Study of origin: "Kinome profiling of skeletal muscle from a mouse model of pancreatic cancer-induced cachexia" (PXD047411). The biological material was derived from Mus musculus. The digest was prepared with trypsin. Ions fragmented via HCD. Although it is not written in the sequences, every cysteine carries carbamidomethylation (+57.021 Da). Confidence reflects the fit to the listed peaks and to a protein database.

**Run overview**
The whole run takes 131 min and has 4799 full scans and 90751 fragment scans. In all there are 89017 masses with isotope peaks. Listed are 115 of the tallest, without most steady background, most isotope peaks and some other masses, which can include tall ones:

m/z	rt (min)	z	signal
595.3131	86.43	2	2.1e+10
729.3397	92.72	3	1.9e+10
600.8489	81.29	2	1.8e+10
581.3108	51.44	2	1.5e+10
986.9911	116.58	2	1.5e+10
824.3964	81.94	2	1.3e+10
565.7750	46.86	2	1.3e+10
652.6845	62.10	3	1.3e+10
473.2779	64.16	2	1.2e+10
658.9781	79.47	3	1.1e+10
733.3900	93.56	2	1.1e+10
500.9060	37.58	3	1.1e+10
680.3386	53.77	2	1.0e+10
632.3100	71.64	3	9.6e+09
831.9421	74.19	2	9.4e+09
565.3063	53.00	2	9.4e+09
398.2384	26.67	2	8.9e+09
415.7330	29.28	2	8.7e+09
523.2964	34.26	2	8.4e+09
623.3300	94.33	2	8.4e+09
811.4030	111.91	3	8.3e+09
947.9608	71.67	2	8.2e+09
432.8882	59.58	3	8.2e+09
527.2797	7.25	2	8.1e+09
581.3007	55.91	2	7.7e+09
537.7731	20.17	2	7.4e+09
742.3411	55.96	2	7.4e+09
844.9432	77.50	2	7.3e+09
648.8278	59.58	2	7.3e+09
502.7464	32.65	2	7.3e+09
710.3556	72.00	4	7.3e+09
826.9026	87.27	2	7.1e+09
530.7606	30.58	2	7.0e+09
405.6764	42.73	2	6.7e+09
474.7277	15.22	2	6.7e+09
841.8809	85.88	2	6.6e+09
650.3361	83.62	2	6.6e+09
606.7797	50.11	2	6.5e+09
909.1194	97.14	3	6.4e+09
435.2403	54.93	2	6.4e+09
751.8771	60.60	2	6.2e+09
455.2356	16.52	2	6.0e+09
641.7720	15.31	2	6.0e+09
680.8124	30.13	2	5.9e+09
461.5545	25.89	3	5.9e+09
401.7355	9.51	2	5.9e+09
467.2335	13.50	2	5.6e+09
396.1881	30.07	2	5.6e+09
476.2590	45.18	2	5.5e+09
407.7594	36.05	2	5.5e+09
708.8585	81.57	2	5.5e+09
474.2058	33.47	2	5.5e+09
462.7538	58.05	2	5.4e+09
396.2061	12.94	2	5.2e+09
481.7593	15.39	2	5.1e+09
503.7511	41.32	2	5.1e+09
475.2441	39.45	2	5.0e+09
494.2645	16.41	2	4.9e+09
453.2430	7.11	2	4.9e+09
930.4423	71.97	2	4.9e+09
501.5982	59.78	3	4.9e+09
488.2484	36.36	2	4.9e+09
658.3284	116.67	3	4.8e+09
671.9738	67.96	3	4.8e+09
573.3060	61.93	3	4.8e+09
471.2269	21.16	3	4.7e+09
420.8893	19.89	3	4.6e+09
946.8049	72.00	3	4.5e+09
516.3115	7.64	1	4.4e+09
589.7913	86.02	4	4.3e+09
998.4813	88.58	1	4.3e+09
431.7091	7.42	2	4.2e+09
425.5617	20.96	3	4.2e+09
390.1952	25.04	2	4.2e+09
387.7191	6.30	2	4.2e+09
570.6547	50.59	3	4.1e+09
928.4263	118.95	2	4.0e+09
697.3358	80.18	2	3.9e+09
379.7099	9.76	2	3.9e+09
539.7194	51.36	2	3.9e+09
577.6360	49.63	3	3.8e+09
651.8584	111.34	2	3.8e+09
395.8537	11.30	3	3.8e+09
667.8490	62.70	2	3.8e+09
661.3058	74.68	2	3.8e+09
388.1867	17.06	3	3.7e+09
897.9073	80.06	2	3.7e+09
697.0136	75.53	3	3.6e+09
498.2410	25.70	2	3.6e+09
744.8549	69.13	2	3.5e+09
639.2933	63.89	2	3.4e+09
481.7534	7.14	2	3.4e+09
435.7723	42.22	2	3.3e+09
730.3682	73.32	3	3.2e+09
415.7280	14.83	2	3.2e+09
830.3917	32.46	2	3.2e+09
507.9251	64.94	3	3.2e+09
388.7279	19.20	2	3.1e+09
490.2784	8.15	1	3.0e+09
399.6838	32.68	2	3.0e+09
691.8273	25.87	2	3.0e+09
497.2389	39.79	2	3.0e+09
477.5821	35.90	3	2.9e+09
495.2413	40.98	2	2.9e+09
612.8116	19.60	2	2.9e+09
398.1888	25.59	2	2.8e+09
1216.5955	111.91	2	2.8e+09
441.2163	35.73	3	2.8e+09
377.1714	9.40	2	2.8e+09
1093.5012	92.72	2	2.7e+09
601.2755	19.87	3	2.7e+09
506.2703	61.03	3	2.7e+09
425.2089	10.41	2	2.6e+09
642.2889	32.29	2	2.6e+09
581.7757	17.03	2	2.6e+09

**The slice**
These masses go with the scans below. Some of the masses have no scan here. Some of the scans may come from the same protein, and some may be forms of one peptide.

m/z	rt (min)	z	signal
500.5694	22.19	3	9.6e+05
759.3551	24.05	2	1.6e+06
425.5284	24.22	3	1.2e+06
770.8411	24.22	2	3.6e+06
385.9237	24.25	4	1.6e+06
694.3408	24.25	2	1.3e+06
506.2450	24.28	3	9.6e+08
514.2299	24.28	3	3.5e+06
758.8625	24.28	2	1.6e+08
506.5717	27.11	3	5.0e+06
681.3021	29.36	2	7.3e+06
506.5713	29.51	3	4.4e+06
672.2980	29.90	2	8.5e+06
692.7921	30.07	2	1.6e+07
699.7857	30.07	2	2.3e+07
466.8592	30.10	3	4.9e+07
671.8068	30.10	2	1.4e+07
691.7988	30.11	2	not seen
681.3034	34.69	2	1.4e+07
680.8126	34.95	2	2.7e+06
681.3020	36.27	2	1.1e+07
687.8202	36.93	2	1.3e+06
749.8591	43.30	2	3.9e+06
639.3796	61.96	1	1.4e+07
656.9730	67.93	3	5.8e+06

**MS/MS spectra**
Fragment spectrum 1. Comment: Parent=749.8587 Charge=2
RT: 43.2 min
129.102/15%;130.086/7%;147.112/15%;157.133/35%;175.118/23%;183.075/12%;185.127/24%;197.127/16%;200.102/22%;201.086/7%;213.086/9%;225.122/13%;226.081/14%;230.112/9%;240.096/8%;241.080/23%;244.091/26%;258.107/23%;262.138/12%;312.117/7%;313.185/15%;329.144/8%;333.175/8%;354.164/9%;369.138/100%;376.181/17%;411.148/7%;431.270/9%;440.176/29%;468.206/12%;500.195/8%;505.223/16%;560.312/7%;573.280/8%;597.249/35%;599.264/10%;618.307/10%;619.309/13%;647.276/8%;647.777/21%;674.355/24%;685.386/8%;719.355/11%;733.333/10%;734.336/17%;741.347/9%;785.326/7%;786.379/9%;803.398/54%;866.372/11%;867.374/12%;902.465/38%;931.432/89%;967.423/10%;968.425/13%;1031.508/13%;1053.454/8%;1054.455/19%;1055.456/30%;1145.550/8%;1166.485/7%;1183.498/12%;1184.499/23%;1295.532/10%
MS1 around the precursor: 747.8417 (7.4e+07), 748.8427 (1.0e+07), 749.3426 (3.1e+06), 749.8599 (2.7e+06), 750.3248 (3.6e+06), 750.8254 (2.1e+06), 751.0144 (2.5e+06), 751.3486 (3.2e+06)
Rank 1: E[-18.0106]LENEVENEQKR (0.55) or ELE[-18.0106]NEVENEQKR (0.35)
Same sequence; the site is what is uncertain.
From: Myosin-4 (Myh4, Q5SX39)
Ions assigned (top candidate): y(1) 175.118 | y(3) 431.270 | y(4) 560.312 | y(5) 674.355 | y(6) 803.398 | y(7) 902.465 | y(8) 1031.508 | y(9) 1145.550 | y(9)^2+ 573.280 | b(2) 225.122 | b(3) 354.164 | b(4) 468.206 | b(5) 597.249 | a(2) 197.127 | p-NH3^2+ 741.347

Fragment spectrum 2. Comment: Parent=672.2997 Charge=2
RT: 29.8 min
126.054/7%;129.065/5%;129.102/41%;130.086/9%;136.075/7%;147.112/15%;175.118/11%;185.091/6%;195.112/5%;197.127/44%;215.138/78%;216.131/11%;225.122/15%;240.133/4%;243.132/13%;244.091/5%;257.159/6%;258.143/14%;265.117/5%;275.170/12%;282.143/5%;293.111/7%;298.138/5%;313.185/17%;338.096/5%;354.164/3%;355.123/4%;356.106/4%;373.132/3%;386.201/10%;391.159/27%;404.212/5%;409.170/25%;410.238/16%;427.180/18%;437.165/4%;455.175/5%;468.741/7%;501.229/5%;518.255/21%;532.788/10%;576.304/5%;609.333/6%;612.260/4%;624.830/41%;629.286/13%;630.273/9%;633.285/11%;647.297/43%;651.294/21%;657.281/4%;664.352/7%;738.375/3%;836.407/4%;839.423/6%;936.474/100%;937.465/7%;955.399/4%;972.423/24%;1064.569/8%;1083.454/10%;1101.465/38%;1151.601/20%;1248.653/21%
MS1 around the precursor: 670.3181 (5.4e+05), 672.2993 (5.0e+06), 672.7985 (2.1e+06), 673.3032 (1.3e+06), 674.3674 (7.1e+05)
Rank 1: ELEN[-17.0265]EVENEQK (0.70) or other (0.30)
From: Myosin-4 (Myh4, Q5SX39), if the peptide is right
Ions assigned: y(1) 147.112 | y(2) 275.170 | y(3) 404.212 | y(4) 518.255 | y(5) 647.297 | y(8) 972.423 | y(9) 1101.465 | b(2) 243.132 | y(1)-H2O 129.102 | y(1)-NH3 130.086 | y(2)-H2O 257.159 | y(2)-NH3 258.143 | y(3)-H2O 386.201 | y(4)-NH3 501.229 | y(5)-H2O 629.286 | y(5)-NH3 630.273 | y(8)-NH3 955.399 | y(9)-H2O 1083.454 | b(2)-H2O 225.122 | b(3)-H2O 354.164 | a(2) 215.138 | int. EN[-17.0265]E-H2O 338.096 | int. ENE-H2O 355.123 | int. EN[-17.0265]E 356.106 | int. ENE 373.132 | int. EN[-17.0265]EV 455.175

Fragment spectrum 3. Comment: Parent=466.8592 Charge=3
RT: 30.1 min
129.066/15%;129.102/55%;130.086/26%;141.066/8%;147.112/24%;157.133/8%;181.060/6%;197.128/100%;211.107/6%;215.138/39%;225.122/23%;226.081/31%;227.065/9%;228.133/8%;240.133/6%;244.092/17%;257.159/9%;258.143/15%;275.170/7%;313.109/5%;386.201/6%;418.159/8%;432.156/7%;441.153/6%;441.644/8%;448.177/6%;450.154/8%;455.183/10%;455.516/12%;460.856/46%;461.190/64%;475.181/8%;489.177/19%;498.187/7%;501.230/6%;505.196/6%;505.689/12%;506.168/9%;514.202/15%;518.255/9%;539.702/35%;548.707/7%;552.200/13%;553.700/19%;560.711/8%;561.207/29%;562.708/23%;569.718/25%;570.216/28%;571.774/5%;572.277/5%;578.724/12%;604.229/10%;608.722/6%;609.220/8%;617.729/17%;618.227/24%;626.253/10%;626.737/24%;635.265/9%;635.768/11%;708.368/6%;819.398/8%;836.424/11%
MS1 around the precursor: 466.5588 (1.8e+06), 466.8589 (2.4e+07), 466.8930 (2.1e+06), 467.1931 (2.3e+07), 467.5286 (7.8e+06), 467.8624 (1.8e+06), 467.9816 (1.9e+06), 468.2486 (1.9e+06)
Rank 1: ELENEVENEQK with a calcium ion in place of two protons (+37.947 Da) (unlocalised) (0.90)
From: Myosin-4 (Myh4, Q5SX39)
Ions assigned: y(1) 147.112 | y(2) 275.170 | y(4) 518.255 | y(8)^2+ 514.202 | y(9)^2+ 578.724 | y(10)^2+ 635.265 | y(1)-H2O 129.102 | y(1)-NH3 130.086 | y(2)-H2O 257.159 | y(2)-NH3 258.143 | y(3)-H2O 386.201 | y(4)-NH3 501.230 | y(7)-H2O^2+ 448.177 | y(8)-H2O^2+ 505.196 | y(8)-NH3^2+ 505.689 | y(9)-H2O^2+ 569.718 | b(2)-H2O 225.122 | a(2) 215.138 | p-H2O^3+ 460.856 | p-H2O^3+ isotope 461.190 | y(9)-H2O^2+ isotope 570.216 | y(10)^2+ isotope 635.768

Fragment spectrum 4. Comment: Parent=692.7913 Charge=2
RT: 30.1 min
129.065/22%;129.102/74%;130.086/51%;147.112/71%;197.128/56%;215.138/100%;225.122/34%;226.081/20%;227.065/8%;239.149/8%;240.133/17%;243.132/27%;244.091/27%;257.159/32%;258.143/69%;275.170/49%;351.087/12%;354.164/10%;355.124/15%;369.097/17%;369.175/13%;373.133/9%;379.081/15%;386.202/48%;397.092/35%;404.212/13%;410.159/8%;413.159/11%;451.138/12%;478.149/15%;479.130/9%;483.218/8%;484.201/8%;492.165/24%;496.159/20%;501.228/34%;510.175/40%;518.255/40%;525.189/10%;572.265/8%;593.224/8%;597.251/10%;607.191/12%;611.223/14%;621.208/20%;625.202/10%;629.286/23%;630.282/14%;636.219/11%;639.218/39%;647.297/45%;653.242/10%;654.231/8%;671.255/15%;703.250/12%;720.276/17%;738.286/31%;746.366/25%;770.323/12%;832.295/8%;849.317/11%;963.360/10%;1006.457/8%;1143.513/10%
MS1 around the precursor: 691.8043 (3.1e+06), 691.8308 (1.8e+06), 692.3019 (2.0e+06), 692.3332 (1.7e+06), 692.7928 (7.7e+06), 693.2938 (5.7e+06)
Compared with scan 3, the neutral mass is about 13.99 Da lighter. Recurring here: that scan's y(1), y(2) and y(4).
Rank 1: ELENEVENEQK with an aluminium ion in place of three protons (+23.958 Da) (unlocalised) (0.90)
From: Myosin-4 (Myh4, Q5SX39)
Ions assigned: y(1) 147.112 | y(2) 275.170 | y(3) 404.212 | y(4) 518.255 | y(5) 647.297 | y(6) 746.366 | b(2) 243.132 | b(4) 510.175 | b(5) 639.218 | b(6) 738.286 | y(1)-H2O 129.102 | y(1)-NH3 130.086 | y(2)-H2O 257.159 | y(2)-NH3 258.143 | y(3)-H2O 386.202 | y(4)-NH3 501.228 | y(5)-H2O 629.286 | b(2)-H2O 225.122 | b(4)-H2O 492.165 | b(5)-H2O 621.208 | b(6)-H2O 720.276 | b(7)-H2O 849.317 | b(8)-H2O 963.360 | a(2) 215.138 | a(5) 611.223 | int. NE-H2O 226.081 | int. NE 244.091 | int. ENE-H2O 355.124 | int. ENE 373.133 | int. E[+23.9581]NE-H2O 379.081 | int. E[+23.9581]NE 397.092 | int. E[+23.9581]NEV 496.159

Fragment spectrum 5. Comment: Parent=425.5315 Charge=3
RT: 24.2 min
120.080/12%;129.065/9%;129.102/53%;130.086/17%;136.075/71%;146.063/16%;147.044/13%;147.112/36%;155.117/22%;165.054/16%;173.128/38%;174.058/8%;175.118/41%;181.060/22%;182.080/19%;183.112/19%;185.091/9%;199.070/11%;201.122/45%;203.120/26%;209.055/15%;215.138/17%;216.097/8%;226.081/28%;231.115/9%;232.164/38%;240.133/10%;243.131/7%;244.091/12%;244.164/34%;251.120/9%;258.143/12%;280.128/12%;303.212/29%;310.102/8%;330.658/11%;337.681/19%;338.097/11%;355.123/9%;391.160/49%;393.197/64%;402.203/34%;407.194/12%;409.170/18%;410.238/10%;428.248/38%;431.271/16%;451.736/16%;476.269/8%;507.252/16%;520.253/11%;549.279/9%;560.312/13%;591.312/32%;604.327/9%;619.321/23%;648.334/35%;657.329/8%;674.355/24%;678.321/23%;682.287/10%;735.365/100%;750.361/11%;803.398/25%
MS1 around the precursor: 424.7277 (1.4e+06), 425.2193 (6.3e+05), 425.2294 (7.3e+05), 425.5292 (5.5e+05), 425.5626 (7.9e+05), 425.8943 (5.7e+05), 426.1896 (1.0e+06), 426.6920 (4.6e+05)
Rank 1: ENEVENEQKR (0.90)
From: Myosin-4 (Myh4, Q5SX39)
Ions assigned: y(1) 175.118 | y(2) 303.212 | y(3) 431.271 | y(4) 560.312 | y(5) 674.355 | y(5)^2+ 337.681 | y(6) 803.398 | y(6)^2+ 402.203 | y(7)^2+ 451.736 | b(2) 244.091 | y(5)-NH3 657.329 | y(6)-H2O^2+ 393.197 | y(8)-H2O^2+ 507.252 | b(2)-H2O 226.081 | b(3)-H2O 355.123 | a(2) 216.097

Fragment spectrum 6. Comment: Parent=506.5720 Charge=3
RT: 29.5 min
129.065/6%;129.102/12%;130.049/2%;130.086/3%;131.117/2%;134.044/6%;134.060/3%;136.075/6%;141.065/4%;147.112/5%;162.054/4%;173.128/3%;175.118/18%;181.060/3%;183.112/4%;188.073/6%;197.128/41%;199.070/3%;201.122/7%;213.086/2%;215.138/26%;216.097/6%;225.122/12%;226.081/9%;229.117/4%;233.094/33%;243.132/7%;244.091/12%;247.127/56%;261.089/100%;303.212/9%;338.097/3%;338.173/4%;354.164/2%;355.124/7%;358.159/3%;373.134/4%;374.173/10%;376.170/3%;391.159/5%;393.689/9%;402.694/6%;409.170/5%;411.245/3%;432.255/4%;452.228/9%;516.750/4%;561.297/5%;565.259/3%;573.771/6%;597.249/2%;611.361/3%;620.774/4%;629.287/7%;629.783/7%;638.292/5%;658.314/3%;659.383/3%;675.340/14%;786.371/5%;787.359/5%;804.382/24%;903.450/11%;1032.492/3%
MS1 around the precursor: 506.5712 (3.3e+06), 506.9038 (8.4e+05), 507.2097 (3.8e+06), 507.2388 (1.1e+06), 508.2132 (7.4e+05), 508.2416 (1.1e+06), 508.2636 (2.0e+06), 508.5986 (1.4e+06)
Rank 1: ELENEVENEQ[+0.9840]KR (0.99)
From: Myosin-4 (Myh4, Q5SX39)
Ions assigned: y(1) 175.118 | y(2) 303.212 | y(3) 432.255 | y(4) 561.297 | y(5) 675.340 | y(5)^2+ 338.173 | y(6) 804.382 | y(6)^2+ 402.694 | y(7) 903.450 | y(7)^2+ 452.228 | y(8) 1032.492 | y(8)^2+ 516.750 | y(9)^2+ 573.771 | y(10)^2+ 638.292 | b(2) 243.132 | y(5)-NH3 658.314 | y(6)-H2O 786.371 | y(6)-NH3 787.359 | y(6)-H2O^2+ 393.689 | y(9)-NH3^2+ 565.259 | y(10)-H2O^2+ 629.287 | y(10)-NH3^2+ 629.783 | b(2)-H2O 225.122 | b(3)-H2O 354.164 | b(5)-H2O 597.249 | a(2) 215.138 | int. ENE-H2O 355.124 | int. EVE 358.159 | int. ENE 373.134

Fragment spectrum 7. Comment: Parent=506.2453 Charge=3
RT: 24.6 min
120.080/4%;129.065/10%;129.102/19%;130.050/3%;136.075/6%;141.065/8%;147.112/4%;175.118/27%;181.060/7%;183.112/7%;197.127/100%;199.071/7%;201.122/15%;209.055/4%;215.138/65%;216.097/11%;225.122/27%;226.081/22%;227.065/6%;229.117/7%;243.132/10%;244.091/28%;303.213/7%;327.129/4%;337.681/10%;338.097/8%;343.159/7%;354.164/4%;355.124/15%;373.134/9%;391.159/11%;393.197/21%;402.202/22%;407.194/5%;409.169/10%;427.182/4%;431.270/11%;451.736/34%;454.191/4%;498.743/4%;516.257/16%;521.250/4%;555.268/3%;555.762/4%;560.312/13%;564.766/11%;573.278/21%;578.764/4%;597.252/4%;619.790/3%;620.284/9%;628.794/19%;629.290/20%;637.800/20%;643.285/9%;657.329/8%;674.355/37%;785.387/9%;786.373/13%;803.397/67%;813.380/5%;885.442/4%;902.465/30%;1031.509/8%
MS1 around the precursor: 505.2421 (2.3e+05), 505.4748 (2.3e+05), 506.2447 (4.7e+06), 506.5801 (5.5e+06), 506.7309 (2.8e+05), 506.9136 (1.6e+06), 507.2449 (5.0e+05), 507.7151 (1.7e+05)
Relative to scan 6, this peptide measures about 0.98 Da lighter. Recurring here: scan 6's b(2), y(1) and y(2). Moved by the same mass, divided by the ion's charge: that scan's y(3) to 431.270, y(4) to 560.312, y(5) to 674.355, y(5)^2+ to 337.681, y(6) to 803.397.
Rank 1: ELENEVENEQKR (0.99)
From: Myosin-4 (Myh4, Q5SX39)
Ions assigned: y(1) 175.118 | y(2) 303.213 | y(3) 431.270 | y(4) 560.312 | y(5) 674.355 | y(5)^2+ 337.681 | y(6) 803.397 | y(6)^2+ 402.202 | y(7) 902.465 | y(7)^2+ 451.736 | y(8) 1031.509 | y(8)^2+ 516.257 | y(9)^2+ 573.278 | y(10)^2+ 637.800 | b(2) 243.132 | y(5)-NH3 657.329 | y(6)-H2O 785.387 | y(6)-NH3 786.373 | y(6)-H2O^2+ 393.197 | y(7)-NH3 885.442 | y(9)-NH3^2+ 564.766 | y(10)-H2O^2+ 628.794 | y(10)-NH3^2+ 629.290 | b(2)-H2O 225.122 | b(3)-H2O 354.164 | b(5)-H2O 597.252 | a(2) 215.138 | int. EV-CO 201.122 | int. EN-CO 216.097 | int. EN-H2O 226.081 | int. EV 229.117 | int. EN 244.091 | int. NEV 343.159 | int. ENE-H2O 355.124 | int. ENE 373.134

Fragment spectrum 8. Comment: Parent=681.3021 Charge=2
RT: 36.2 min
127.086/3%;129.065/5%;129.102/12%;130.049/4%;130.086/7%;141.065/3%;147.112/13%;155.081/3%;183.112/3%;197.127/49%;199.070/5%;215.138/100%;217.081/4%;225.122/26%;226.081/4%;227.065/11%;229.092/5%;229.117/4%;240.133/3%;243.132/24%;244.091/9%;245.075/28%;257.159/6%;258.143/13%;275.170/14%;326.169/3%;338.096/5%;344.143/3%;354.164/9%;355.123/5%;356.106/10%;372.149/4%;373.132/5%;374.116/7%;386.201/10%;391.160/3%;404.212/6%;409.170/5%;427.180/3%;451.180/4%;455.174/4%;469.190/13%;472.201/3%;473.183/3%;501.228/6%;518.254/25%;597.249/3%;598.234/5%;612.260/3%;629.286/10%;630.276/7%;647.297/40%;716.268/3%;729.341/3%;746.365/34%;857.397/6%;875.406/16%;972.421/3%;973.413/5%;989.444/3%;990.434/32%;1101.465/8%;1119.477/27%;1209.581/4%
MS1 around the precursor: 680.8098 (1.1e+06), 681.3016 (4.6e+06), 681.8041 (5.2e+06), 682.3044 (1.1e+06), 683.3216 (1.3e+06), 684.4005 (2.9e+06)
Relative to scan 4, this peptide measures about 22.98 Da lighter. Shared peaks include that scan's b(2), y(1), y(2), y(3), y(4), y(5) and y(6).
Rank 1: ELEN[+0.9840]EVENEQK (0.99)
From: Myosin-4 (Myh4, Q5SX39)
Ions assigned: y(1) 147.112 | y(2) 275.170 | y(3) 404.212 | y(4) 518.254 | y(5) 647.297 | y(6) 746.365 | y(7) 875.406 | y(8) 990.434 | y(9) 1119.477 | b(2) 243.132 | y(1)-H2O 129.102 | y(1)-NH3 130.086 | y(2)-H2O 257.159 | y(2)-NH3 258.143 | y(3)-H2O 386.201 | y(4)-NH3 501.228 | y(5)-H2O 629.286 | y(5)-NH3 630.276 | y(6)-NH3 729.341 | y(7)-H2O 857.397 | y(8)-H2O 972.421 | y(8)-NH3 973.413 | y(9)-H2O 1101.465 | b(2)-H2O 225.122 | b(3)-H2O 354.164 | b(4)-H2O 469.190 | b(5)-H2O 598.234 | a(2) 215.138 | int. EN[+0.9840]-CO 217.081 | int. EN-H2O 226.081 | int. EN[+0.9840]-H2O 227.065 | int. EV 229.117 | int. EN 244.091 | int. EN[+0.9840] 245.075 | int. N[+0.9840]EV 344.143 | int. ENE-H2O 355.123 | int. EN[+0.9840]E-H2O 356.106 | int. NEQ 372.149 | int. ENE 373.132 | int. EN[+0.9840]E 374.116 | int. EVEN 472.201 | int. EN[+0.9840]EV 473.183

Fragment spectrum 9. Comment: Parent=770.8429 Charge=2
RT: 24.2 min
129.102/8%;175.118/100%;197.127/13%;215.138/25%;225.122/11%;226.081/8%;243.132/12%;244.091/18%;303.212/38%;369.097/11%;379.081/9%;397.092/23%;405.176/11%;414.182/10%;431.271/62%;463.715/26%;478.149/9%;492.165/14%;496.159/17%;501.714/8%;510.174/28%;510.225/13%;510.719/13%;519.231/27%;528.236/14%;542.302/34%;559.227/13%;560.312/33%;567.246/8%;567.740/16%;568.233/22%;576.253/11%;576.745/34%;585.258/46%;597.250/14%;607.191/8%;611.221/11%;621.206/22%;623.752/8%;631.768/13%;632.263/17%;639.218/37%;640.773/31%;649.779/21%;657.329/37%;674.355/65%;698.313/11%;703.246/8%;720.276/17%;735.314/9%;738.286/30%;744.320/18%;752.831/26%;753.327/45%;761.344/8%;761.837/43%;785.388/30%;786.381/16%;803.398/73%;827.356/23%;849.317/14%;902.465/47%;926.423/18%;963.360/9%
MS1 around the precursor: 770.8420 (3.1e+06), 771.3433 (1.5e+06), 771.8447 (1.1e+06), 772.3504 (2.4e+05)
Compared with scan 7, the neutral mass is about 23.96 Da heavier. Recurring here: that scan's b(2), y(1), y(2), y(3), y(4), y(5), y(6) and y(7). Moved by the same mass, divided by the ion's charge: that scan's y(8)^2+ to 528.236, y(9)^2+ to 585.258, y(10)^2+ to 649.779.
Rank 1: ELENEVENEQKR and an aluminium ion in place of three protons (+23.958 Da), position not fixed by the fragments (0.90)
From: Myosin-4 (Myh4, Q5SX39)
Ions assigned: y(1) 175.118 | y(2) 303.212 | y(3) 431.271 | y(4) 560.312 | y(5) 674.355 | y(6) 803.398 | y(7) 902.465 | y(8)^2+ 528.236 | y(9)^2+ 585.258 | y(10)^2+ 649.779 | b(2) 243.132 | b(5) 639.218 | b(6) 738.286 | y(4)-H2O 542.302 | y(5)-NH3 657.329 | y(6)-H2O 785.388 | y(8)-H2O^2+ 519.231 | y(9)-H2O^2+ 576.253 | y(9)-NH3^2+ 576.745 | y(10)-H2O^2+ 640.773 | b(2)-H2O 225.122 | b(5)-H2O 621.206 | b(6)-H2O 720.276 | b(7)-H2O 849.317 | b(8)-H2O 963.360 | a(2) 215.138 | a(5) 611.221 | p-H2O^2+ 761.837 | int. EN-H2O 226.081 | int. EN 244.091 | int. ENE[+23.9581]-H2O 379.081 | int. ENE[+23.9581] 397.092 | int. ENE[+23.9581]V 496.159 | int. LENE[+23.9581] 510.174

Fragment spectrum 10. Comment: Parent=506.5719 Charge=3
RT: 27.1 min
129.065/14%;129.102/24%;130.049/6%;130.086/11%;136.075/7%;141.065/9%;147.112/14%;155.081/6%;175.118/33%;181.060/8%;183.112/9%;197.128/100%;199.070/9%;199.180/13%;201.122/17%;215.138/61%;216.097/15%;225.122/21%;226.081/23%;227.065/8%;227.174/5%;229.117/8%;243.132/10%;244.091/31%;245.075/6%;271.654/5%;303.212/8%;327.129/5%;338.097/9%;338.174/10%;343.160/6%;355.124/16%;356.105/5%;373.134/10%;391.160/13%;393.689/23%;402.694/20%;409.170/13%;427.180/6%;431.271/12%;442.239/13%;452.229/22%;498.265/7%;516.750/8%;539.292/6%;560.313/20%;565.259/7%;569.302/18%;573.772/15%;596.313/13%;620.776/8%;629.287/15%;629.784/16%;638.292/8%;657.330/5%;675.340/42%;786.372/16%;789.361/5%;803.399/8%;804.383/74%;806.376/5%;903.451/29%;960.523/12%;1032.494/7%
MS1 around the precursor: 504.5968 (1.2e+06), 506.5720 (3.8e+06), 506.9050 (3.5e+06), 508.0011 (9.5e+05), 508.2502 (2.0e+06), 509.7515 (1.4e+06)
Same precursor as scan 6, but 2 min earlier. A modification may sit on another residue here, which would move the fragments between the two sites. Recurring here: scan 6's y(6), y(6)^2+, y(7), y(7)^2+, y(8), y(8)^2+, y(9)^2+ and y(10)^2+.
Rank 1: ELENEVEN[+0.9840]EQKR (0.99)
From: Myosin-4 (Myh4, Q5SX39)
Ions assigned: y(1) 175.118 | y(2) 303.212 | y(3) 431.271 | y(4) 560.313 | y(5) 675.340 | y(5)^2+ 338.174 | y(6) 804.383 | y(6)^2+ 402.694 | y(7) 903.451 | y(7)^2+ 452.229 | y(8) 1032.494 | y(8)^2+ 516.750 | y(9)^2+ 573.772 | y(10)^2+ 638.292 | b(2) 243.132 | y(4)-H2O^2+ 271.654 | y(5)-H2O 657.330 | y(6)-H2O 786.372 | y(6)-H2O^2+ 393.689 | y(9)-NH3^2+ 565.259 | y(10)-H2O^2+ 629.287 | y(10)-NH3^2+ 629.784 | b(2)-H2O 225.122 | a(2) 215.138 | int. EV-CO 201.122 | int. EN-CO 216.097 | int. EN-H2O 226.081 | int. EN[+0.9840]-H2O 227.065 | int. EV 229.117 | int. EN 244.091 | int. EN[+0.9840] 245.075 | int. NEV 343.160 | int. ENE-H2O 355.124 | int. ENE 373.134

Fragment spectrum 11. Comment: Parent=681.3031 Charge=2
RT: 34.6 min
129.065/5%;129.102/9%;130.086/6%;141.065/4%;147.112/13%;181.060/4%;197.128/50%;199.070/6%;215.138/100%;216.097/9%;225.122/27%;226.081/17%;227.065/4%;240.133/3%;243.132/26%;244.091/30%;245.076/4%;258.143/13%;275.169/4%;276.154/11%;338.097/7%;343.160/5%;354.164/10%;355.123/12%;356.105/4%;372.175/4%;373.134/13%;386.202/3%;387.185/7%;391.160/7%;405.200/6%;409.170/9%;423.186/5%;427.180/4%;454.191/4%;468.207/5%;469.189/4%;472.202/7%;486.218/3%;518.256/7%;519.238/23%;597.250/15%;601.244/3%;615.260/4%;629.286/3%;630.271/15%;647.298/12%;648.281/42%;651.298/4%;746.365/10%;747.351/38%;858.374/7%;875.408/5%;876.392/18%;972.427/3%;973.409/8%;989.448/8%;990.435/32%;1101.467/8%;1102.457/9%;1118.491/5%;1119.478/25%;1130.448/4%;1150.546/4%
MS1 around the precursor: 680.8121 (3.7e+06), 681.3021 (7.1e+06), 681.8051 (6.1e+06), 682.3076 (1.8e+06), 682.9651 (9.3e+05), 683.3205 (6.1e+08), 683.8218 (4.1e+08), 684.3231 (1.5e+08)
The same precursor as scan 8, but 2 min earlier. A modification may sit on another residue here, which would move the fragments between the two sites. Recurring here: scan 8's b(2), y(1), y(8) and y(9).
Rank 1: ELENEVENEQ[+0.9840]K (0.75) or ELENEVEN[+0.9840]EQK (0.25)
Same sequence; the site is what is uncertain.
From: Myosin-4 (Myh4, Q5SX39)
Ions assigned (top candidate): y(1) 147.112 | y(2) 276.154 | y(3) 405.200 | y(4) 519.238 | y(5) 648.281 | y(6) 747.351 | y(7) 876.392 | y(8) 990.435 | y(9) 1119.478 | b(2) 243.132 | b(3) 372.175 | b(4) 486.218 | b(5) 615.260 | y(1)-H2O 129.102 | y(1)-NH3 130.086 | y(2)-H2O 258.143 | y(3)-H2O 387.185 | y(5)-H2O 630.271 | y(7)-H2O 858.374 | y(8)-H2O 972.427 | y(8)-NH3 973.409 | y(9)-H2O 1101.467 | y(9)-NH3 1102.457 | b(2)-H2O 225.122 | b(3)-H2O 354.164 | b(4)-H2O 468.207 | b(4)-NH3 469.189 | b(5)-H2O 597.250 | a(2) 215.138 | int. EN-CO 216.097 | int. EN-H2O 226.081 | int. EN 244.091 | int. NEV 343.160 | int. ENE-H2O 355.123 | int. ENE 373.134 | int. ENEV 472.202

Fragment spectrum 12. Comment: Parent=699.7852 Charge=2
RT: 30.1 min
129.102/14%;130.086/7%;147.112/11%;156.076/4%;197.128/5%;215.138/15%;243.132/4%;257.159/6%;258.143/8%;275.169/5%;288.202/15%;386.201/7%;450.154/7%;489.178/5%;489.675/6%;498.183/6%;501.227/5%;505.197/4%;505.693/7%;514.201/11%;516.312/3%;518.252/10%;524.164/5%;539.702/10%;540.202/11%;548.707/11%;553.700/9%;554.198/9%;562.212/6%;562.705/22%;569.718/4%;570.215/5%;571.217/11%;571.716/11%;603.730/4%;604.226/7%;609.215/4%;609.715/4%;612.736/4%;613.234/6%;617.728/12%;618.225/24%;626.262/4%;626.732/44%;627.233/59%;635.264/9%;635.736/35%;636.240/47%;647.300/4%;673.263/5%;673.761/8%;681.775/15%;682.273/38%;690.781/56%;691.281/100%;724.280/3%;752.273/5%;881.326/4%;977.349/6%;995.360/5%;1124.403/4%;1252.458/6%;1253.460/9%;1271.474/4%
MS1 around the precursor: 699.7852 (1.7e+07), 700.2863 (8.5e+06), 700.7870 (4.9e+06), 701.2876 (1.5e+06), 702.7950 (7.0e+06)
Same neutral mass as scan 3, in a different charge state and at about the same time. Shared peaks include scan 3's y(1), y(2), y(4), y(8)^2+ and y(10)^2+.
Rank 1: ELENEVENEQK and a calcium ion in place of two protons (+37.947 Da), position not fixed by the fragments (0.90)
From: Myosin-4 (Myh4, Q5SX39)
Ions assigned: y(1) 147.112 | y(2) 275.169 | y(4) 518.252 | y(5) 647.300 | y(8)^2+ 514.201 | y(10)^2+ 635.264 | b(2) 243.132 | b(6) 752.273 | b(8) 995.360 | b(9) 1124.403 | b(10) 1252.458 | y(1)-H2O 129.102 | y(1)-NH3 130.086 | y(2)-H2O 257.159 | y(2)-NH3 258.143 | y(3)-H2O 386.201 | y(4)-NH3 501.227 | y(8)-H2O^2+ 505.197 | y(8)-NH3^2+ 505.693 | y(9)-H2O^2+ 569.718 | y(9)-NH3^2+ 570.215 | y(10)-H2O^2+ 626.262 | b(8)-H2O 977.349 | a(2) 215.138 | a(6) 724.280 | p-H2O^2+ 690.781 | int. LENE[+37.9469] 524.164 | b(10) isotope 1253.460

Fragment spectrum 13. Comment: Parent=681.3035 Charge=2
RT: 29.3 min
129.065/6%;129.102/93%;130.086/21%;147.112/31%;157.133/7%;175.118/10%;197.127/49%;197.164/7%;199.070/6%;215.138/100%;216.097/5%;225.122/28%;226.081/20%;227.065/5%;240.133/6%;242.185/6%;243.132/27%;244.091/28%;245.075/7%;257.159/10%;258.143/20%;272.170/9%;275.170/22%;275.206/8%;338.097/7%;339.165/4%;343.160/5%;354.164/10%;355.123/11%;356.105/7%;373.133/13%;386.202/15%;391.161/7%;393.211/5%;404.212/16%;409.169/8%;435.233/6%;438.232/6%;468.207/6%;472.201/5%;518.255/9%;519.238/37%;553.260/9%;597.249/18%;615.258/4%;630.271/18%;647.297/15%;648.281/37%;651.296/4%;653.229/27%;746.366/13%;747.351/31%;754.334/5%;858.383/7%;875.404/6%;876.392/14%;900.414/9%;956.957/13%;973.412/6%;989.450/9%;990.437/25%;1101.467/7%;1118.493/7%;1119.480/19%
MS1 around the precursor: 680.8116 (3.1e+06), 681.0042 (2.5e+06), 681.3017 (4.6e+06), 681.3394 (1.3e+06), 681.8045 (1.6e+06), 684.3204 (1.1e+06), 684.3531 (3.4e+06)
The same precursor as scan 8, but 7 min earlier. A modification may sit on another residue here, which would move the fragments between the two sites. Recurring here: scan 8's b(2), y(1), y(2), y(3), y(8) and y(9).
Rank 1: ELENEVEN[+0.9840]EQK (0.98)
From: Myosin-4 (Myh4, Q5SX39)
Ions assigned: y(1) 147.112 | y(2) 275.170 | y(3) 404.212 | y(4) 519.238 | y(5) 648.281 | y(6) 747.351 | y(7) 876.392 | y(8) 990.437 | y(9) 1119.480 | b(2) 243.132 | b(5) 615.258 | y(1)-H2O 129.102 | y(1)-NH3 130.086 | y(2)-H2O 257.159 | y(2)-NH3 258.143 | y(3)-H2O 386.202 | y(5)-H2O 630.271 | y(7)-H2O 858.383 | y(8)-NH3 973.412 | y(9)-H2O 1101.467 | b(2)-H2O 225.122 | b(3)-H2O 354.164 | b(4)-H2O 468.207 | b(5)-H2O 597.249 | a(2) 215.138 | int. EN-CO 216.097 | int. EN-H2O 226.081 | int. EN[+0.9840]-H2O 227.065 | int. EN 244.091 | int. EN[+0.9840] 245.075 | int. NEV 343.160 | int. ENE-H2O 355.123 | int. ENE 373.133 | int. ENEV 472.201

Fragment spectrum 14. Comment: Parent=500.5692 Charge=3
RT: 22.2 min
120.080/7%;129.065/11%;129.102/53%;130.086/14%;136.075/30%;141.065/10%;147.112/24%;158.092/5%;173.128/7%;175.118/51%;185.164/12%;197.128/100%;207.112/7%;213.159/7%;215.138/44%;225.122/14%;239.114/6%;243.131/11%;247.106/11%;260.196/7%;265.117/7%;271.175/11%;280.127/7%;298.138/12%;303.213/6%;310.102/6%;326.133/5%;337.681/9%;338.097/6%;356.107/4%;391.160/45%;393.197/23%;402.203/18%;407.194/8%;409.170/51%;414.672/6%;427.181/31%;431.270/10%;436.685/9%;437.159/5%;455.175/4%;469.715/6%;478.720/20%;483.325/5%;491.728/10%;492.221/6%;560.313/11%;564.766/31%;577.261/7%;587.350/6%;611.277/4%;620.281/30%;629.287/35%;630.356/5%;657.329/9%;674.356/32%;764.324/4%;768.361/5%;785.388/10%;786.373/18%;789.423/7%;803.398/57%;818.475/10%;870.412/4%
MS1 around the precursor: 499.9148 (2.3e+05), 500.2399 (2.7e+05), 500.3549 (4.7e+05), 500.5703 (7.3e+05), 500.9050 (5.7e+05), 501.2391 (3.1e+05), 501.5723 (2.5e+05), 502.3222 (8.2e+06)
Relative to scan 7, this peptide measures about 17.03 Da lighter. Recurring here: that scan's y(1), y(2), y(3), y(4), y(5), y(5)^2+, y(6) and y(6)^2+. Shifted by that mass, divided by the ion's charge: scan 7's y(9)^2+ to 564.766, y(10)^2+ to 629.287.
Rank 1: ELEN[-17.0265]EVENEQKR (0.70) or other (0.30)
From: Myosin-4 (Myh4, Q5SX39), if the peptide is right
Ions assigned: y(1) 175.118 | y(2) 303.213 | y(3) 431.270 | y(4) 560.313 | y(5) 674.356 | y(5)^2+ 337.681 | y(6) 803.398 | y(6)^2+ 402.203 | y(9)^2+ 564.766 | y(10)^2+ 629.287 | b(2) 243.131 | y(1)-NH3 158.092 | y(5)-NH3 657.329 | y(6)-H2O 785.388 | y(6)-NH3 786.373 | y(6)-H2O^2+ 393.197 | y(10)-H2O^2+ 620.281 | b(2)-H2O 225.122 | a(2) 215.138 | int. N[-17.0265]EV 326.133 | int. EN[-17.0265]E-H2O 338.097 | int. EN[-17.0265]E 356.107 | int. EN[-17.0265]EV 455.175

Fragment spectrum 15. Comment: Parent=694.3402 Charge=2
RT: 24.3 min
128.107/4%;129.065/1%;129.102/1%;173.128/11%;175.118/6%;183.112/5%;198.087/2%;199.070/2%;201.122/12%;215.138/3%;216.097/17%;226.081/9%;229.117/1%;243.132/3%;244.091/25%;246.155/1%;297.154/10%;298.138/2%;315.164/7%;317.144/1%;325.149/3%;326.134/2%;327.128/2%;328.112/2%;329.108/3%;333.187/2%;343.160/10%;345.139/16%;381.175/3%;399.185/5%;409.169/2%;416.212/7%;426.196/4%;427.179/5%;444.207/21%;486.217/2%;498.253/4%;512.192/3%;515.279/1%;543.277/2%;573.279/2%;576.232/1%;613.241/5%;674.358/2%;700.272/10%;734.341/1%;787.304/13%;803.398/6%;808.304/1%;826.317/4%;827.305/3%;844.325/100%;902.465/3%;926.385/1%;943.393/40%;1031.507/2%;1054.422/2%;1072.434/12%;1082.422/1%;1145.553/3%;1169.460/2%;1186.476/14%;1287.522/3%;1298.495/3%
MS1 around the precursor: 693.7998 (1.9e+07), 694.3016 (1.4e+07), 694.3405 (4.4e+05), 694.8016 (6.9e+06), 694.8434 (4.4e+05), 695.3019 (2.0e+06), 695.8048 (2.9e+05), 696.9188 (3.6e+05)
Against scan 5, this peptide measures about 113.09 Da heavier. The two peak together, so the shorter may have broken off the longer in the ion source. The peaks in common include that scan's y(1), y(5) and y(6).
Rank 1: LENEVENEQKR (0.90)
From: Myosin-4 (Myh4, Q5SX39)
Ions assigned: y(1) 175.118 | y(5) 674.358 | y(6) 803.398 | y(7) 902.465 | y(8) 1031.507 | y(9) 1145.553 | y(9)^2+ 573.279 | b(2) 243.132 | b(4) 486.217 | a(2) 215.138

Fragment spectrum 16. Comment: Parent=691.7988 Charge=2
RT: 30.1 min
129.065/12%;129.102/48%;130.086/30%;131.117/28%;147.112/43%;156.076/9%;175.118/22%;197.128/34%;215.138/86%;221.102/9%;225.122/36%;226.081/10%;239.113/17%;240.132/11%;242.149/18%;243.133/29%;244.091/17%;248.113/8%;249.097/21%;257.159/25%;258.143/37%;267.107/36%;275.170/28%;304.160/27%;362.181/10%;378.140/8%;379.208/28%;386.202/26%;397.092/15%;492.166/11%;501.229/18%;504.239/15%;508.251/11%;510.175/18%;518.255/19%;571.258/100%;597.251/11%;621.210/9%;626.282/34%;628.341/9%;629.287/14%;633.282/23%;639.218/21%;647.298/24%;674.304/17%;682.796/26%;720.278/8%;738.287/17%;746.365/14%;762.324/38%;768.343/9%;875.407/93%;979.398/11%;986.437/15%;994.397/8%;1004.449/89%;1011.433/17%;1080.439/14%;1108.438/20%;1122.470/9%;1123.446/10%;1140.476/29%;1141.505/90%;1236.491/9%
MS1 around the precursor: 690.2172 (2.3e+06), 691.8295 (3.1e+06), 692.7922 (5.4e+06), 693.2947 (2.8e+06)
Compared with scan 4, this peptide measures about 1.98 Da lighter. The peaks in common include scan 4's b(2), y(1), y(2), y(4), y(5) and y(6).
Rank 1: ELENEVENEQK, carrying a sodium ion in place of a proton (+21.982 Da) at an undetermined site (0.90)
From: Myosin-4 (Myh4, Q5SX39)
Ions assigned: y(1) 147.112 | y(2) 275.170 | y(4) 518.255 | y(5) 647.298 | y(6) 746.365 | y(8) 1011.433 | y(9) 1140.476 | b(2) 243.133 | b(8) 979.398 | b(9) 1108.438 | b(10) 1236.491 | y(1)-H2O 129.102 | y(1)-NH3 130.086 | y(2)-H2O 257.159 | y(2)-NH3 258.143 | y(3)-H2O 386.202 | y(4)-NH3 501.229 | y(5)-H2O 629.287 | y(8)-NH3 994.397 | y(9)-H2O 1122.470 | y(9)-NH3 1123.446 | b(2)-H2O 225.122 | a(2) 215.138 | a(9) 1080.439 | p-H2O^2+ 682.796

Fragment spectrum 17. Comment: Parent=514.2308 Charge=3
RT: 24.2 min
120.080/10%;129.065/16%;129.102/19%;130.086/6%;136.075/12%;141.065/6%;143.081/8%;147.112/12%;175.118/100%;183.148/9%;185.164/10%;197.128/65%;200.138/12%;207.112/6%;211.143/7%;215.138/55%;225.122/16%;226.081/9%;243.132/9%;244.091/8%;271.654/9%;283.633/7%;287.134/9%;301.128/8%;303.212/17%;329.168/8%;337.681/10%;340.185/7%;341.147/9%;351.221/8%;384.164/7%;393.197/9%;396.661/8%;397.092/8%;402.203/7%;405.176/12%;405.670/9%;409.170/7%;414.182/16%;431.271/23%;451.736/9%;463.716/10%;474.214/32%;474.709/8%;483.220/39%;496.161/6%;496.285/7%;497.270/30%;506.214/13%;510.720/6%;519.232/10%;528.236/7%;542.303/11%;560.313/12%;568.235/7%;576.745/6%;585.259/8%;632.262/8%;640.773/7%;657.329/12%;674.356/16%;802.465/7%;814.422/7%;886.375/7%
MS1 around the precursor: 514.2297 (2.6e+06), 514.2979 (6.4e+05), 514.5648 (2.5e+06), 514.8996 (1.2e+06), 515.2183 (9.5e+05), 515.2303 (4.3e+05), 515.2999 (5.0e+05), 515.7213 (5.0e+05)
The same neutral mass as scan 9, at another charge and at about the same time. Recurring here: scan 9's b(2), y(1), y(2), y(3), y(4), y(5), y(8)^2+ and y(9)^2+.
Rank 1: ELENEVENEQKR and an aluminium ion in place of three protons (+23.958 Da), position not fixed by the fragments (0.90)
From: Myosin-4 (Myh4, Q5SX39)
Ions assigned: y(1) 175.118 | y(2) 303.212 | y(3) 431.271 | y(4) 560.313 | y(5) 674.356 | y(5)^2+ 337.681 | y(6)^2+ 402.203 | y(7)^2+ 451.736 | y(8)^2+ 528.236 | y(9)^2+ 585.259 | b(2) 243.132 | y(4)-H2O 542.303 | y(4)-H2O^2+ 271.654 | y(5)-NH3 657.329 | y(5)-NH3^2+ 329.168 | y(6)-H2O^2+ 393.197 | y(8)-H2O^2+ 519.232 | y(9)-NH3^2+ 576.745 | y(10)-H2O^2+ 640.773 | b(2)-H2O 225.122 | a(2) 215.138 | int. EN-H2O 226.081 | int. EN 244.091 | int. ENE[+23.9581] 397.092 | int. ENE[+23.9581]V 496.161

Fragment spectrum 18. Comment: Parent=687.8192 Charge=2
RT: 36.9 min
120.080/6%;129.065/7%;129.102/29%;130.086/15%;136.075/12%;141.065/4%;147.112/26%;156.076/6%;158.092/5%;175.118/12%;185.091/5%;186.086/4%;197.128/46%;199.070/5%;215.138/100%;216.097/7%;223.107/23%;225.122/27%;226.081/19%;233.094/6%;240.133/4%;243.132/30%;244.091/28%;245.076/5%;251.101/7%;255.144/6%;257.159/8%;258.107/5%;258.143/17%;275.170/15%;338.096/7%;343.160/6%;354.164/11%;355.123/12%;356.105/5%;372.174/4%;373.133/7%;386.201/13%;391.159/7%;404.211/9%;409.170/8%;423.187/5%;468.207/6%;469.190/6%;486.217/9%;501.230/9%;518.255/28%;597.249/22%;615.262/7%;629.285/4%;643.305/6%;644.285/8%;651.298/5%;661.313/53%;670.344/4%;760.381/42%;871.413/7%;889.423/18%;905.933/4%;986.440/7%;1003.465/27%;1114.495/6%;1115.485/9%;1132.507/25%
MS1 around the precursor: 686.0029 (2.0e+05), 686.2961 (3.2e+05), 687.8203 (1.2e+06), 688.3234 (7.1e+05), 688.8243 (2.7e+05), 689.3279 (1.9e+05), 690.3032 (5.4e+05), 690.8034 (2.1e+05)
Compared with scan 16, this peptide measures about 7.96 Da lighter. The peaks in common include that scan's b(2), y(1), y(2) and y(4). Shifted by that mass: that scan's y(8) to 1003.465, y(9) to 1132.507.
Rank 1: ELENEVE[+14.0157]NEQK (0.90)
From: Myosin-4 (Myh4, Q5SX39)
Ions assigned: y(1) 147.112 | y(2) 275.170 | y(3) 404.211 | y(4) 518.255 | y(5) 661.313 | y(6) 760.381 | y(7) 889.423 | y(8) 1003.465 | y(9) 1132.507 | b(2) 243.132 | b(3) 372.174 | b(4) 486.217 | b(5) 615.262 | y(1)-H2O 129.102 | y(1)-NH3 130.086 | y(2)-H2O 257.159 | y(2)-NH3 258.143 | y(3)-H2O 386.201 | y(4)-NH3 501.230 | y(5)-H2O 643.305 | y(5)-NH3 644.285 | y(7)-H2O 871.413 | y(8)-NH3 986.440 | y(9)-H2O 1114.495 | y(9)-NH3 1115.485 | b(2)-H2O 225.122 | b(3)-H2O 354.164 | b(4)-H2O 468.207 | b(4)-NH3 469.190 | b(5)-H2O 597.249 | a(2) 215.138 | int. EN-CO 216.097 | int. EN-H2O 226.081 | int. EN 244.091 | int. E[+14.0157]N 258.107 | int. NEV 343.160 | int. ENE-H2O 355.123 | int. ENE 373.133

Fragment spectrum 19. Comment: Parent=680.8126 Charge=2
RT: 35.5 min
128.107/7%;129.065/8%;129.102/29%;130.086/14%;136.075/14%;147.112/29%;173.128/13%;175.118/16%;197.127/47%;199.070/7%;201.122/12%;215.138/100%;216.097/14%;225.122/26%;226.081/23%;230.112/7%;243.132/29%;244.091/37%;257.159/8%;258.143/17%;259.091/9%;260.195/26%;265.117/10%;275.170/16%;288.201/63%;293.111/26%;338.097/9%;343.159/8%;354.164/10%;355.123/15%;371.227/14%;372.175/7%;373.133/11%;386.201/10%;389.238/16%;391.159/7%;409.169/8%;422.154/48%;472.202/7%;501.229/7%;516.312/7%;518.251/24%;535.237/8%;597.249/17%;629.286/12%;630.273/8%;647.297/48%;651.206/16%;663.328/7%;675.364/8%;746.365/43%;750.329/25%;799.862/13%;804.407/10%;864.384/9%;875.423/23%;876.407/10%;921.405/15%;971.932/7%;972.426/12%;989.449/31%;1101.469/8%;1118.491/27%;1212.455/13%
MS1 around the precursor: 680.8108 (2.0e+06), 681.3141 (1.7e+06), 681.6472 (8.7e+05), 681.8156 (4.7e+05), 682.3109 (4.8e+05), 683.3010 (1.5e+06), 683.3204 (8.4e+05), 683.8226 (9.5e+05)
Against scan 8, this peptide measures about 0.98 Da lighter. Recurring here: scan 8's b(2), y(1), y(2), y(4), y(5) and y(6). Moved by the same mass: scan 8's y(8) to 989.449, y(9) to 1118.491.
Rank 1: ELENEVENEQK (0.99)
From: Myosin-4 (Myh4, Q5SX39)
Ions assigned: y(1) 147.112 | y(2) 275.170 | y(4) 518.251 | y(5) 647.297 | y(6) 746.365 | y(8) 989.449 | y(9) 1118.491 | b(2) 243.132 | b(3) 372.175 | y(1)-H2O 129.102 | y(1)-NH3 130.086 | y(2)-H2O 257.159 | y(2)-NH3 258.143 | y(3)-H2O 386.201 | y(4)-NH3 501.229 | y(5)-H2O 629.286 | y(5)-NH3 630.273 | y(8)-NH3 972.426 | y(9)-NH3 1101.469 | b(2)-H2O 225.122 | b(3)-H2O 354.164 | b(5)-H2O 597.249 | a(2) 215.138 | int. EN-CO 216.097 | int. EN-H2O 226.081 | int. EN 244.091 | int. NEV 343.159 | int. ENE-H2O 355.123 | int. ENE 373.133 | int. ENEV 472.202

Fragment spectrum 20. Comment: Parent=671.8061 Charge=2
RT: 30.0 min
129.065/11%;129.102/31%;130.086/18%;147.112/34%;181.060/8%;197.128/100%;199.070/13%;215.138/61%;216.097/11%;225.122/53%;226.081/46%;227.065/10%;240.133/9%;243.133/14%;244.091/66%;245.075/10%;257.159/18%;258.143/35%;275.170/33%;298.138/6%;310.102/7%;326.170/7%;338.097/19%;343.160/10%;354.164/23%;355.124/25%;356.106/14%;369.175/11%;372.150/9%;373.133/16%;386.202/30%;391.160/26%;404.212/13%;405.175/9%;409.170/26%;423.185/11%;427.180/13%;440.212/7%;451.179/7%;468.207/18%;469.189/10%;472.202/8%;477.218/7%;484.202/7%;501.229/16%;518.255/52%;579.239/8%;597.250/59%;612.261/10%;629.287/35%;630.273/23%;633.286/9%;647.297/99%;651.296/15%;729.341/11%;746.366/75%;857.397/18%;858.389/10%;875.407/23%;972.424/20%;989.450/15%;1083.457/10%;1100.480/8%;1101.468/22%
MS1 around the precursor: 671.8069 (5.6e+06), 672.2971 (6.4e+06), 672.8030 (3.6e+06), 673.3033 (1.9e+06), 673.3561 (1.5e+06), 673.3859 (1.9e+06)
Compared with scan 19, the neutral mass is about 18.01 Da lighter. Recurring here: that scan's b(2), y(1), y(2), y(4), y(5), y(6) and y(8). Shifted by that mass: that scan's b(3) to 354.164, y(9) to 1100.480.
Rank 1: ELE[-18.0106]NEVENEQK (0.85) or other (0.15)
From: Myosin-4 (Myh4, Q5SX39)
Ions assigned: y(1) 147.112 | y(2) 275.170 | y(3) 404.212 | y(4) 518.255 | y(5) 647.297 | y(6) 746.366 | y(7) 875.407 | y(8) 989.450 | y(9) 1100.480 | b(2) 243.133 | b(3) 354.164 | b(4) 468.207 | b(5) 597.250 | y(1)-H2O 129.102 | y(1)-NH3 130.086 | y(2)-H2O 257.159 | y(2)-NH3 258.143 | y(3)-H2O 386.202 | y(4)-NH3 501.229 | y(5)-H2O 629.287 | y(5)-NH3 630.273 | y(6)-NH3 729.341 | y(7)-H2O 857.397 | y(7)-NH3 858.389 | y(8)-NH3 972.424 | y(9)-NH3 1083.457 | b(2)-H2O 225.122 | b(4)-NH3 451.179 | b(5)-H2O 579.239 | a(2) 215.138 | a(3) 326.170 | a(4) 440.212 | int. NE-CO 216.097 | int. E[-18.0106]N 226.081 | int. NE 244.091 | int. NEV 343.160 | int. E[-18.0106]NE 355.124 | int. NEQ 372.150 | int. ENE 373.133 | int. NEVE 472.202

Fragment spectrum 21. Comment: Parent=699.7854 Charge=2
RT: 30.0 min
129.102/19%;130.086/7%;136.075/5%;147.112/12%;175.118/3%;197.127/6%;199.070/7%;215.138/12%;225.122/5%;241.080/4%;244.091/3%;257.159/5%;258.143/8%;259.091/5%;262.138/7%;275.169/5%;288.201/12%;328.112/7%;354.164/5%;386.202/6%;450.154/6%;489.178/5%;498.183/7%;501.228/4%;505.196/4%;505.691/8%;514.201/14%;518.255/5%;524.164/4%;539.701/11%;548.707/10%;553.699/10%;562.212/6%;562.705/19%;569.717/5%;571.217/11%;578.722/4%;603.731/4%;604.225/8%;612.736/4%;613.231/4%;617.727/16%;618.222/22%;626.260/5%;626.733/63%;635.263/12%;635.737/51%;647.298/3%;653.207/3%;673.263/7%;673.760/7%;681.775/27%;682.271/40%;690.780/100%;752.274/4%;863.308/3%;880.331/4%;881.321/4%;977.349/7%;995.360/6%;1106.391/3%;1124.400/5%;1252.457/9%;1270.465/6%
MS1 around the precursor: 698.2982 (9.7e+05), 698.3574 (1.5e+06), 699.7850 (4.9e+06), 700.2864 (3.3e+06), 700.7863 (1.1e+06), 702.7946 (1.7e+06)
The same precursor as scan 12 and at about the same time. A modification may sit on another residue here, which would move the fragments between the two sites. Shared peaks include that scan's b(8), b(9), b(10), y(1), y(2), y(4), y(5) and y(10)^2+.
Rank 1: ELENEVENEQK, carrying a calcium ion in place of two protons (+37.947 Da) at an undetermined site (0.90)
From: Myosin-4 (Myh4, Q5SX39)
Ions assigned: y(1) 147.112 | y(2) 275.169 | y(4) 518.255 | y(5) 647.298 | y(9)^2+ 578.722 | y(10)^2+ 635.263 | b(4) 524.164 | b(5) 653.207 | b(6) 752.274 | b(7) 881.321 | b(8) 995.360 | b(9) 1124.400 | b(10) 1252.457 | y(1)-H2O 129.102 | y(1)-NH3 130.086 | y(2)-H2O 257.159 | y(2)-NH3 258.143 | y(3)-H2O 386.202 | y(4)-NH3 501.228 | y(9)-H2O^2+ 569.717 | y(10)-H2O^2+ 626.260 | b(2)-H2O 225.122 | b(7)-H2O 863.308 | b(8)-H2O 977.349 | b(9)-H2O 1106.391 | a(2) 215.138 | p-H2O^2+ 690.780

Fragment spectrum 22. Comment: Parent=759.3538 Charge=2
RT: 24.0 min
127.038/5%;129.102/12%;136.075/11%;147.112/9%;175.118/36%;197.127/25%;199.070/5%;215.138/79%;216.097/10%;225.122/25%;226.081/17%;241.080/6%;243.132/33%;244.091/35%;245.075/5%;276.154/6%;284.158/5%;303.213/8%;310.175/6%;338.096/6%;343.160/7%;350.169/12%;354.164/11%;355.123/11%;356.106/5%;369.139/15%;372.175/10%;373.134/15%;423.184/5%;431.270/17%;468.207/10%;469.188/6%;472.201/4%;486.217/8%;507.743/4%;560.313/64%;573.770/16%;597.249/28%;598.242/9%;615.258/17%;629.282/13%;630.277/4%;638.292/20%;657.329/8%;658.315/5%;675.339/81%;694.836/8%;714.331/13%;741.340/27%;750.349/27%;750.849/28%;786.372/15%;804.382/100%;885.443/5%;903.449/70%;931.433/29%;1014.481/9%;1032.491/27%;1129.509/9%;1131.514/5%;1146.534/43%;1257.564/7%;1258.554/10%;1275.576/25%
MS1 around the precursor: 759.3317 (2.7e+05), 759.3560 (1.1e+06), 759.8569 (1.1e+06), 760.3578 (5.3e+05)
The same neutral mass as scan 10, in a different charge state, but 3 min earlier. Recurring here: that scan's y(3), y(4), y(5), y(6), y(7), y(8), y(9)^2+ and y(10)^2+.
Rank 1: ELENEVEN[+0.9840]EQKR (0.99)
From: Myosin-4 (Myh4, Q5SX39)
Ions assigned: y(1) 175.118 | y(2) 303.213 | y(3) 431.270 | y(4) 560.313 | y(5) 675.339 | y(6) 804.382 | y(7) 903.449 | y(8) 1032.491 | y(9) 1146.534 | y(9)^2+ 573.770 | y(10) 1275.576 | y(10)^2+ 638.292 | y(11)^2+ 694.836 | b(2) 243.132 | b(3) 372.175 | b(4) 486.217 | b(5) 615.258 | b(6) 714.331 | y(5)-H2O 657.329 | y(5)-NH3 658.315 | y(6)-H2O 786.372 | y(7)-H2O 885.443 | y(8)-H2O 1014.481 | y(8)-H2O^2+ 507.743 | y(9)-NH3 1129.509 | y(10)-H2O 1257.564 | y(10)-NH3 1258.554 | y(10)-H2O^2+ 629.282 | b(2)-H2O 225.122 | b(3)-H2O 354.164 | b(4)-H2O 468.207 | b(4)-NH3 469.188 | b(5)-H2O 597.249 | a(2) 215.138 | p-H2O^2+ 750.349 | int. EN-CO 216.097 | int. EN-H2O 226.081 | int. EN 244.091 | int. EN[+0.9840] 245.075 | int. NEV 343.160 | int. ENE-H2O 355.123 | int. ENE 373.134 | int. ENEV 472.201 | p-H2O^2+ isotope 750.849

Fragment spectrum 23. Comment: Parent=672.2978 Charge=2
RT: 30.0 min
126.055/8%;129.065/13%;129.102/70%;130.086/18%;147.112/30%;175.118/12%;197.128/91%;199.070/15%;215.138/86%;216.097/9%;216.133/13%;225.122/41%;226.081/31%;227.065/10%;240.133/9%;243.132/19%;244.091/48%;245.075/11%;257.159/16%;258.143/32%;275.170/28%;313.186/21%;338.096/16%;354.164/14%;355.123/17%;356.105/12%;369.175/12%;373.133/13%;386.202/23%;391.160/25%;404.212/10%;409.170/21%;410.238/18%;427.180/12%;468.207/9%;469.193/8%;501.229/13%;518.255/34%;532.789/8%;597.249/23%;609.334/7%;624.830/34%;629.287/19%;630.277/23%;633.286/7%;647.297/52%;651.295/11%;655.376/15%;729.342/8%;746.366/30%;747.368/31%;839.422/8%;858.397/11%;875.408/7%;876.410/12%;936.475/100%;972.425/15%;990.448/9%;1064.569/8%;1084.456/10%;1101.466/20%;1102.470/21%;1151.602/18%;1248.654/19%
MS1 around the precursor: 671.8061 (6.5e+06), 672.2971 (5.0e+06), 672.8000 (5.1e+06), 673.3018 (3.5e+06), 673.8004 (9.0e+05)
Compared with scan 19, this peptide measures about 17.03 Da lighter. Shared peaks include scan 19's b(2), y(1), y(2), y(4), y(5) and y(6). Shifted by that mass: scan 19's y(8) to 972.425, y(9) to 1101.466.
Rank 1: ELEN[-17.0265]EVENEQK (0.70) or other (0.30)
From: Myosin-4 (Myh4, Q5SX39), if the peptide is right
Ions assigned: y(1) 147.112 | y(2) 275.170 | y(3) 404.212 | y(4) 518.255 | y(5) 647.297 | y(6) 746.366 | y(7) 875.408 | y(8) 972.425 | y(9) 1101.466 | b(2) 243.132 | b(4) 469.193 | y(1)-H2O 129.102 | y(1)-NH3 130.086 | y(2)-H2O 257.159 | y(2)-NH3 258.143 | y(3)-H2O 386.202 | y(4)-NH3 501.229 | y(5)-H2O 629.287 | y(5)-NH3 630.277 | y(6)-NH3 729.342 | b(2)-H2O 225.122 | b(3)-H2O 354.164 | a(2) 215.138 | int. EN[-17.0265]E-H2O 338.096 | int. ENE-H2O 355.123 | int. EN[-17.0265]E 356.105 | int. ENE 373.133 | y(9) isotope 1102.470

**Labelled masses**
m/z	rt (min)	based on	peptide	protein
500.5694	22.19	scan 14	ELEN[-17.0265]EVENEQKR (uncertain)	Myh4, if the peptide is right
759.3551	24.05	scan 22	ELENEVEN[+0.9840]EQKR	Myh4
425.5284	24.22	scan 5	ENEVENEQKR	Myh4
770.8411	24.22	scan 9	ELENEVENEQKR with an aluminium ion in place of three protons (+23.958 Da); the site is not settled	Myh4
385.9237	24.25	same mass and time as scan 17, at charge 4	ELENEVENEQKR + an aluminium ion in place of three protons (+23.958 Da) (site open)	Myh4
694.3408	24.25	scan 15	LENEVENEQKR	Myh4
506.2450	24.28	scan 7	ELENEVENEQKR	Myh4
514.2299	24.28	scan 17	ELENEVENEQKR with an aluminium ion in place of three protons (+23.958 Da) (unlocalised)	Myh4
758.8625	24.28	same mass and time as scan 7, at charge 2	ELENEVENEQKR	Myh4
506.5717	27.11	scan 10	ELENEVEN[+0.9840]EQKR	Myh4
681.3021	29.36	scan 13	ELENEVEN[+0.9840]EQK	Myh4
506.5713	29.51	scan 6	ELENEVENEQ[+0.9840]KR	Myh4
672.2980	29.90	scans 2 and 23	ELEN[-17.0265]EVENEQK (uncertain)	Myh4, if the peptide is right
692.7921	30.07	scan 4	ELENEVENEQK and an aluminium ion in place of three protons (+23.958 Da), position not fixed by the fragments	Myh4
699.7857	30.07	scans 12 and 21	ELENEVENEQK + a calcium ion in place of two protons (+37.947 Da) (site open)	Myh4
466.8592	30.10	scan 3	ELENEVENEQK with a calcium ion in place of two protons (+37.947 Da) (unlocalised)	Myh4
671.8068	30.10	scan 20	ELE[-18.0106]NEVENEQK	Myh4
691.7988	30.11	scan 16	ELENEVENEQK, carrying a sodium ion in place of a proton (+21.982 Da) at an undetermined site	Myh4
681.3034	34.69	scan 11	ELENEVENEQ[+0.9840]K (site uncertain)	Myh4
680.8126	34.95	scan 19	ELENEVENEQK	Myh4
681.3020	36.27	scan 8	ELEN[+0.9840]EVENEQK	Myh4
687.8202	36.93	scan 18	ELENEVE[+14.0157]NEQK	Myh4
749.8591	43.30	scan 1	E[-18.0106]LENEVENEQKR (site uncertain)	Myh4
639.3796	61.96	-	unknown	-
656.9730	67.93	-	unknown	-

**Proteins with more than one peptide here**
- Scans 1, 3, 4, 5, 6, 7, 8, 9, 10, 11, 12, 13, 15, 16, 17, 18, 19, 20, 21 and 22: 4 peptides of Myosin-4 (Myh4, Q5SX39). These scans cover residues 1825-1836 of its 1939 residues. Scans 2, 14 and 23 may belong here too.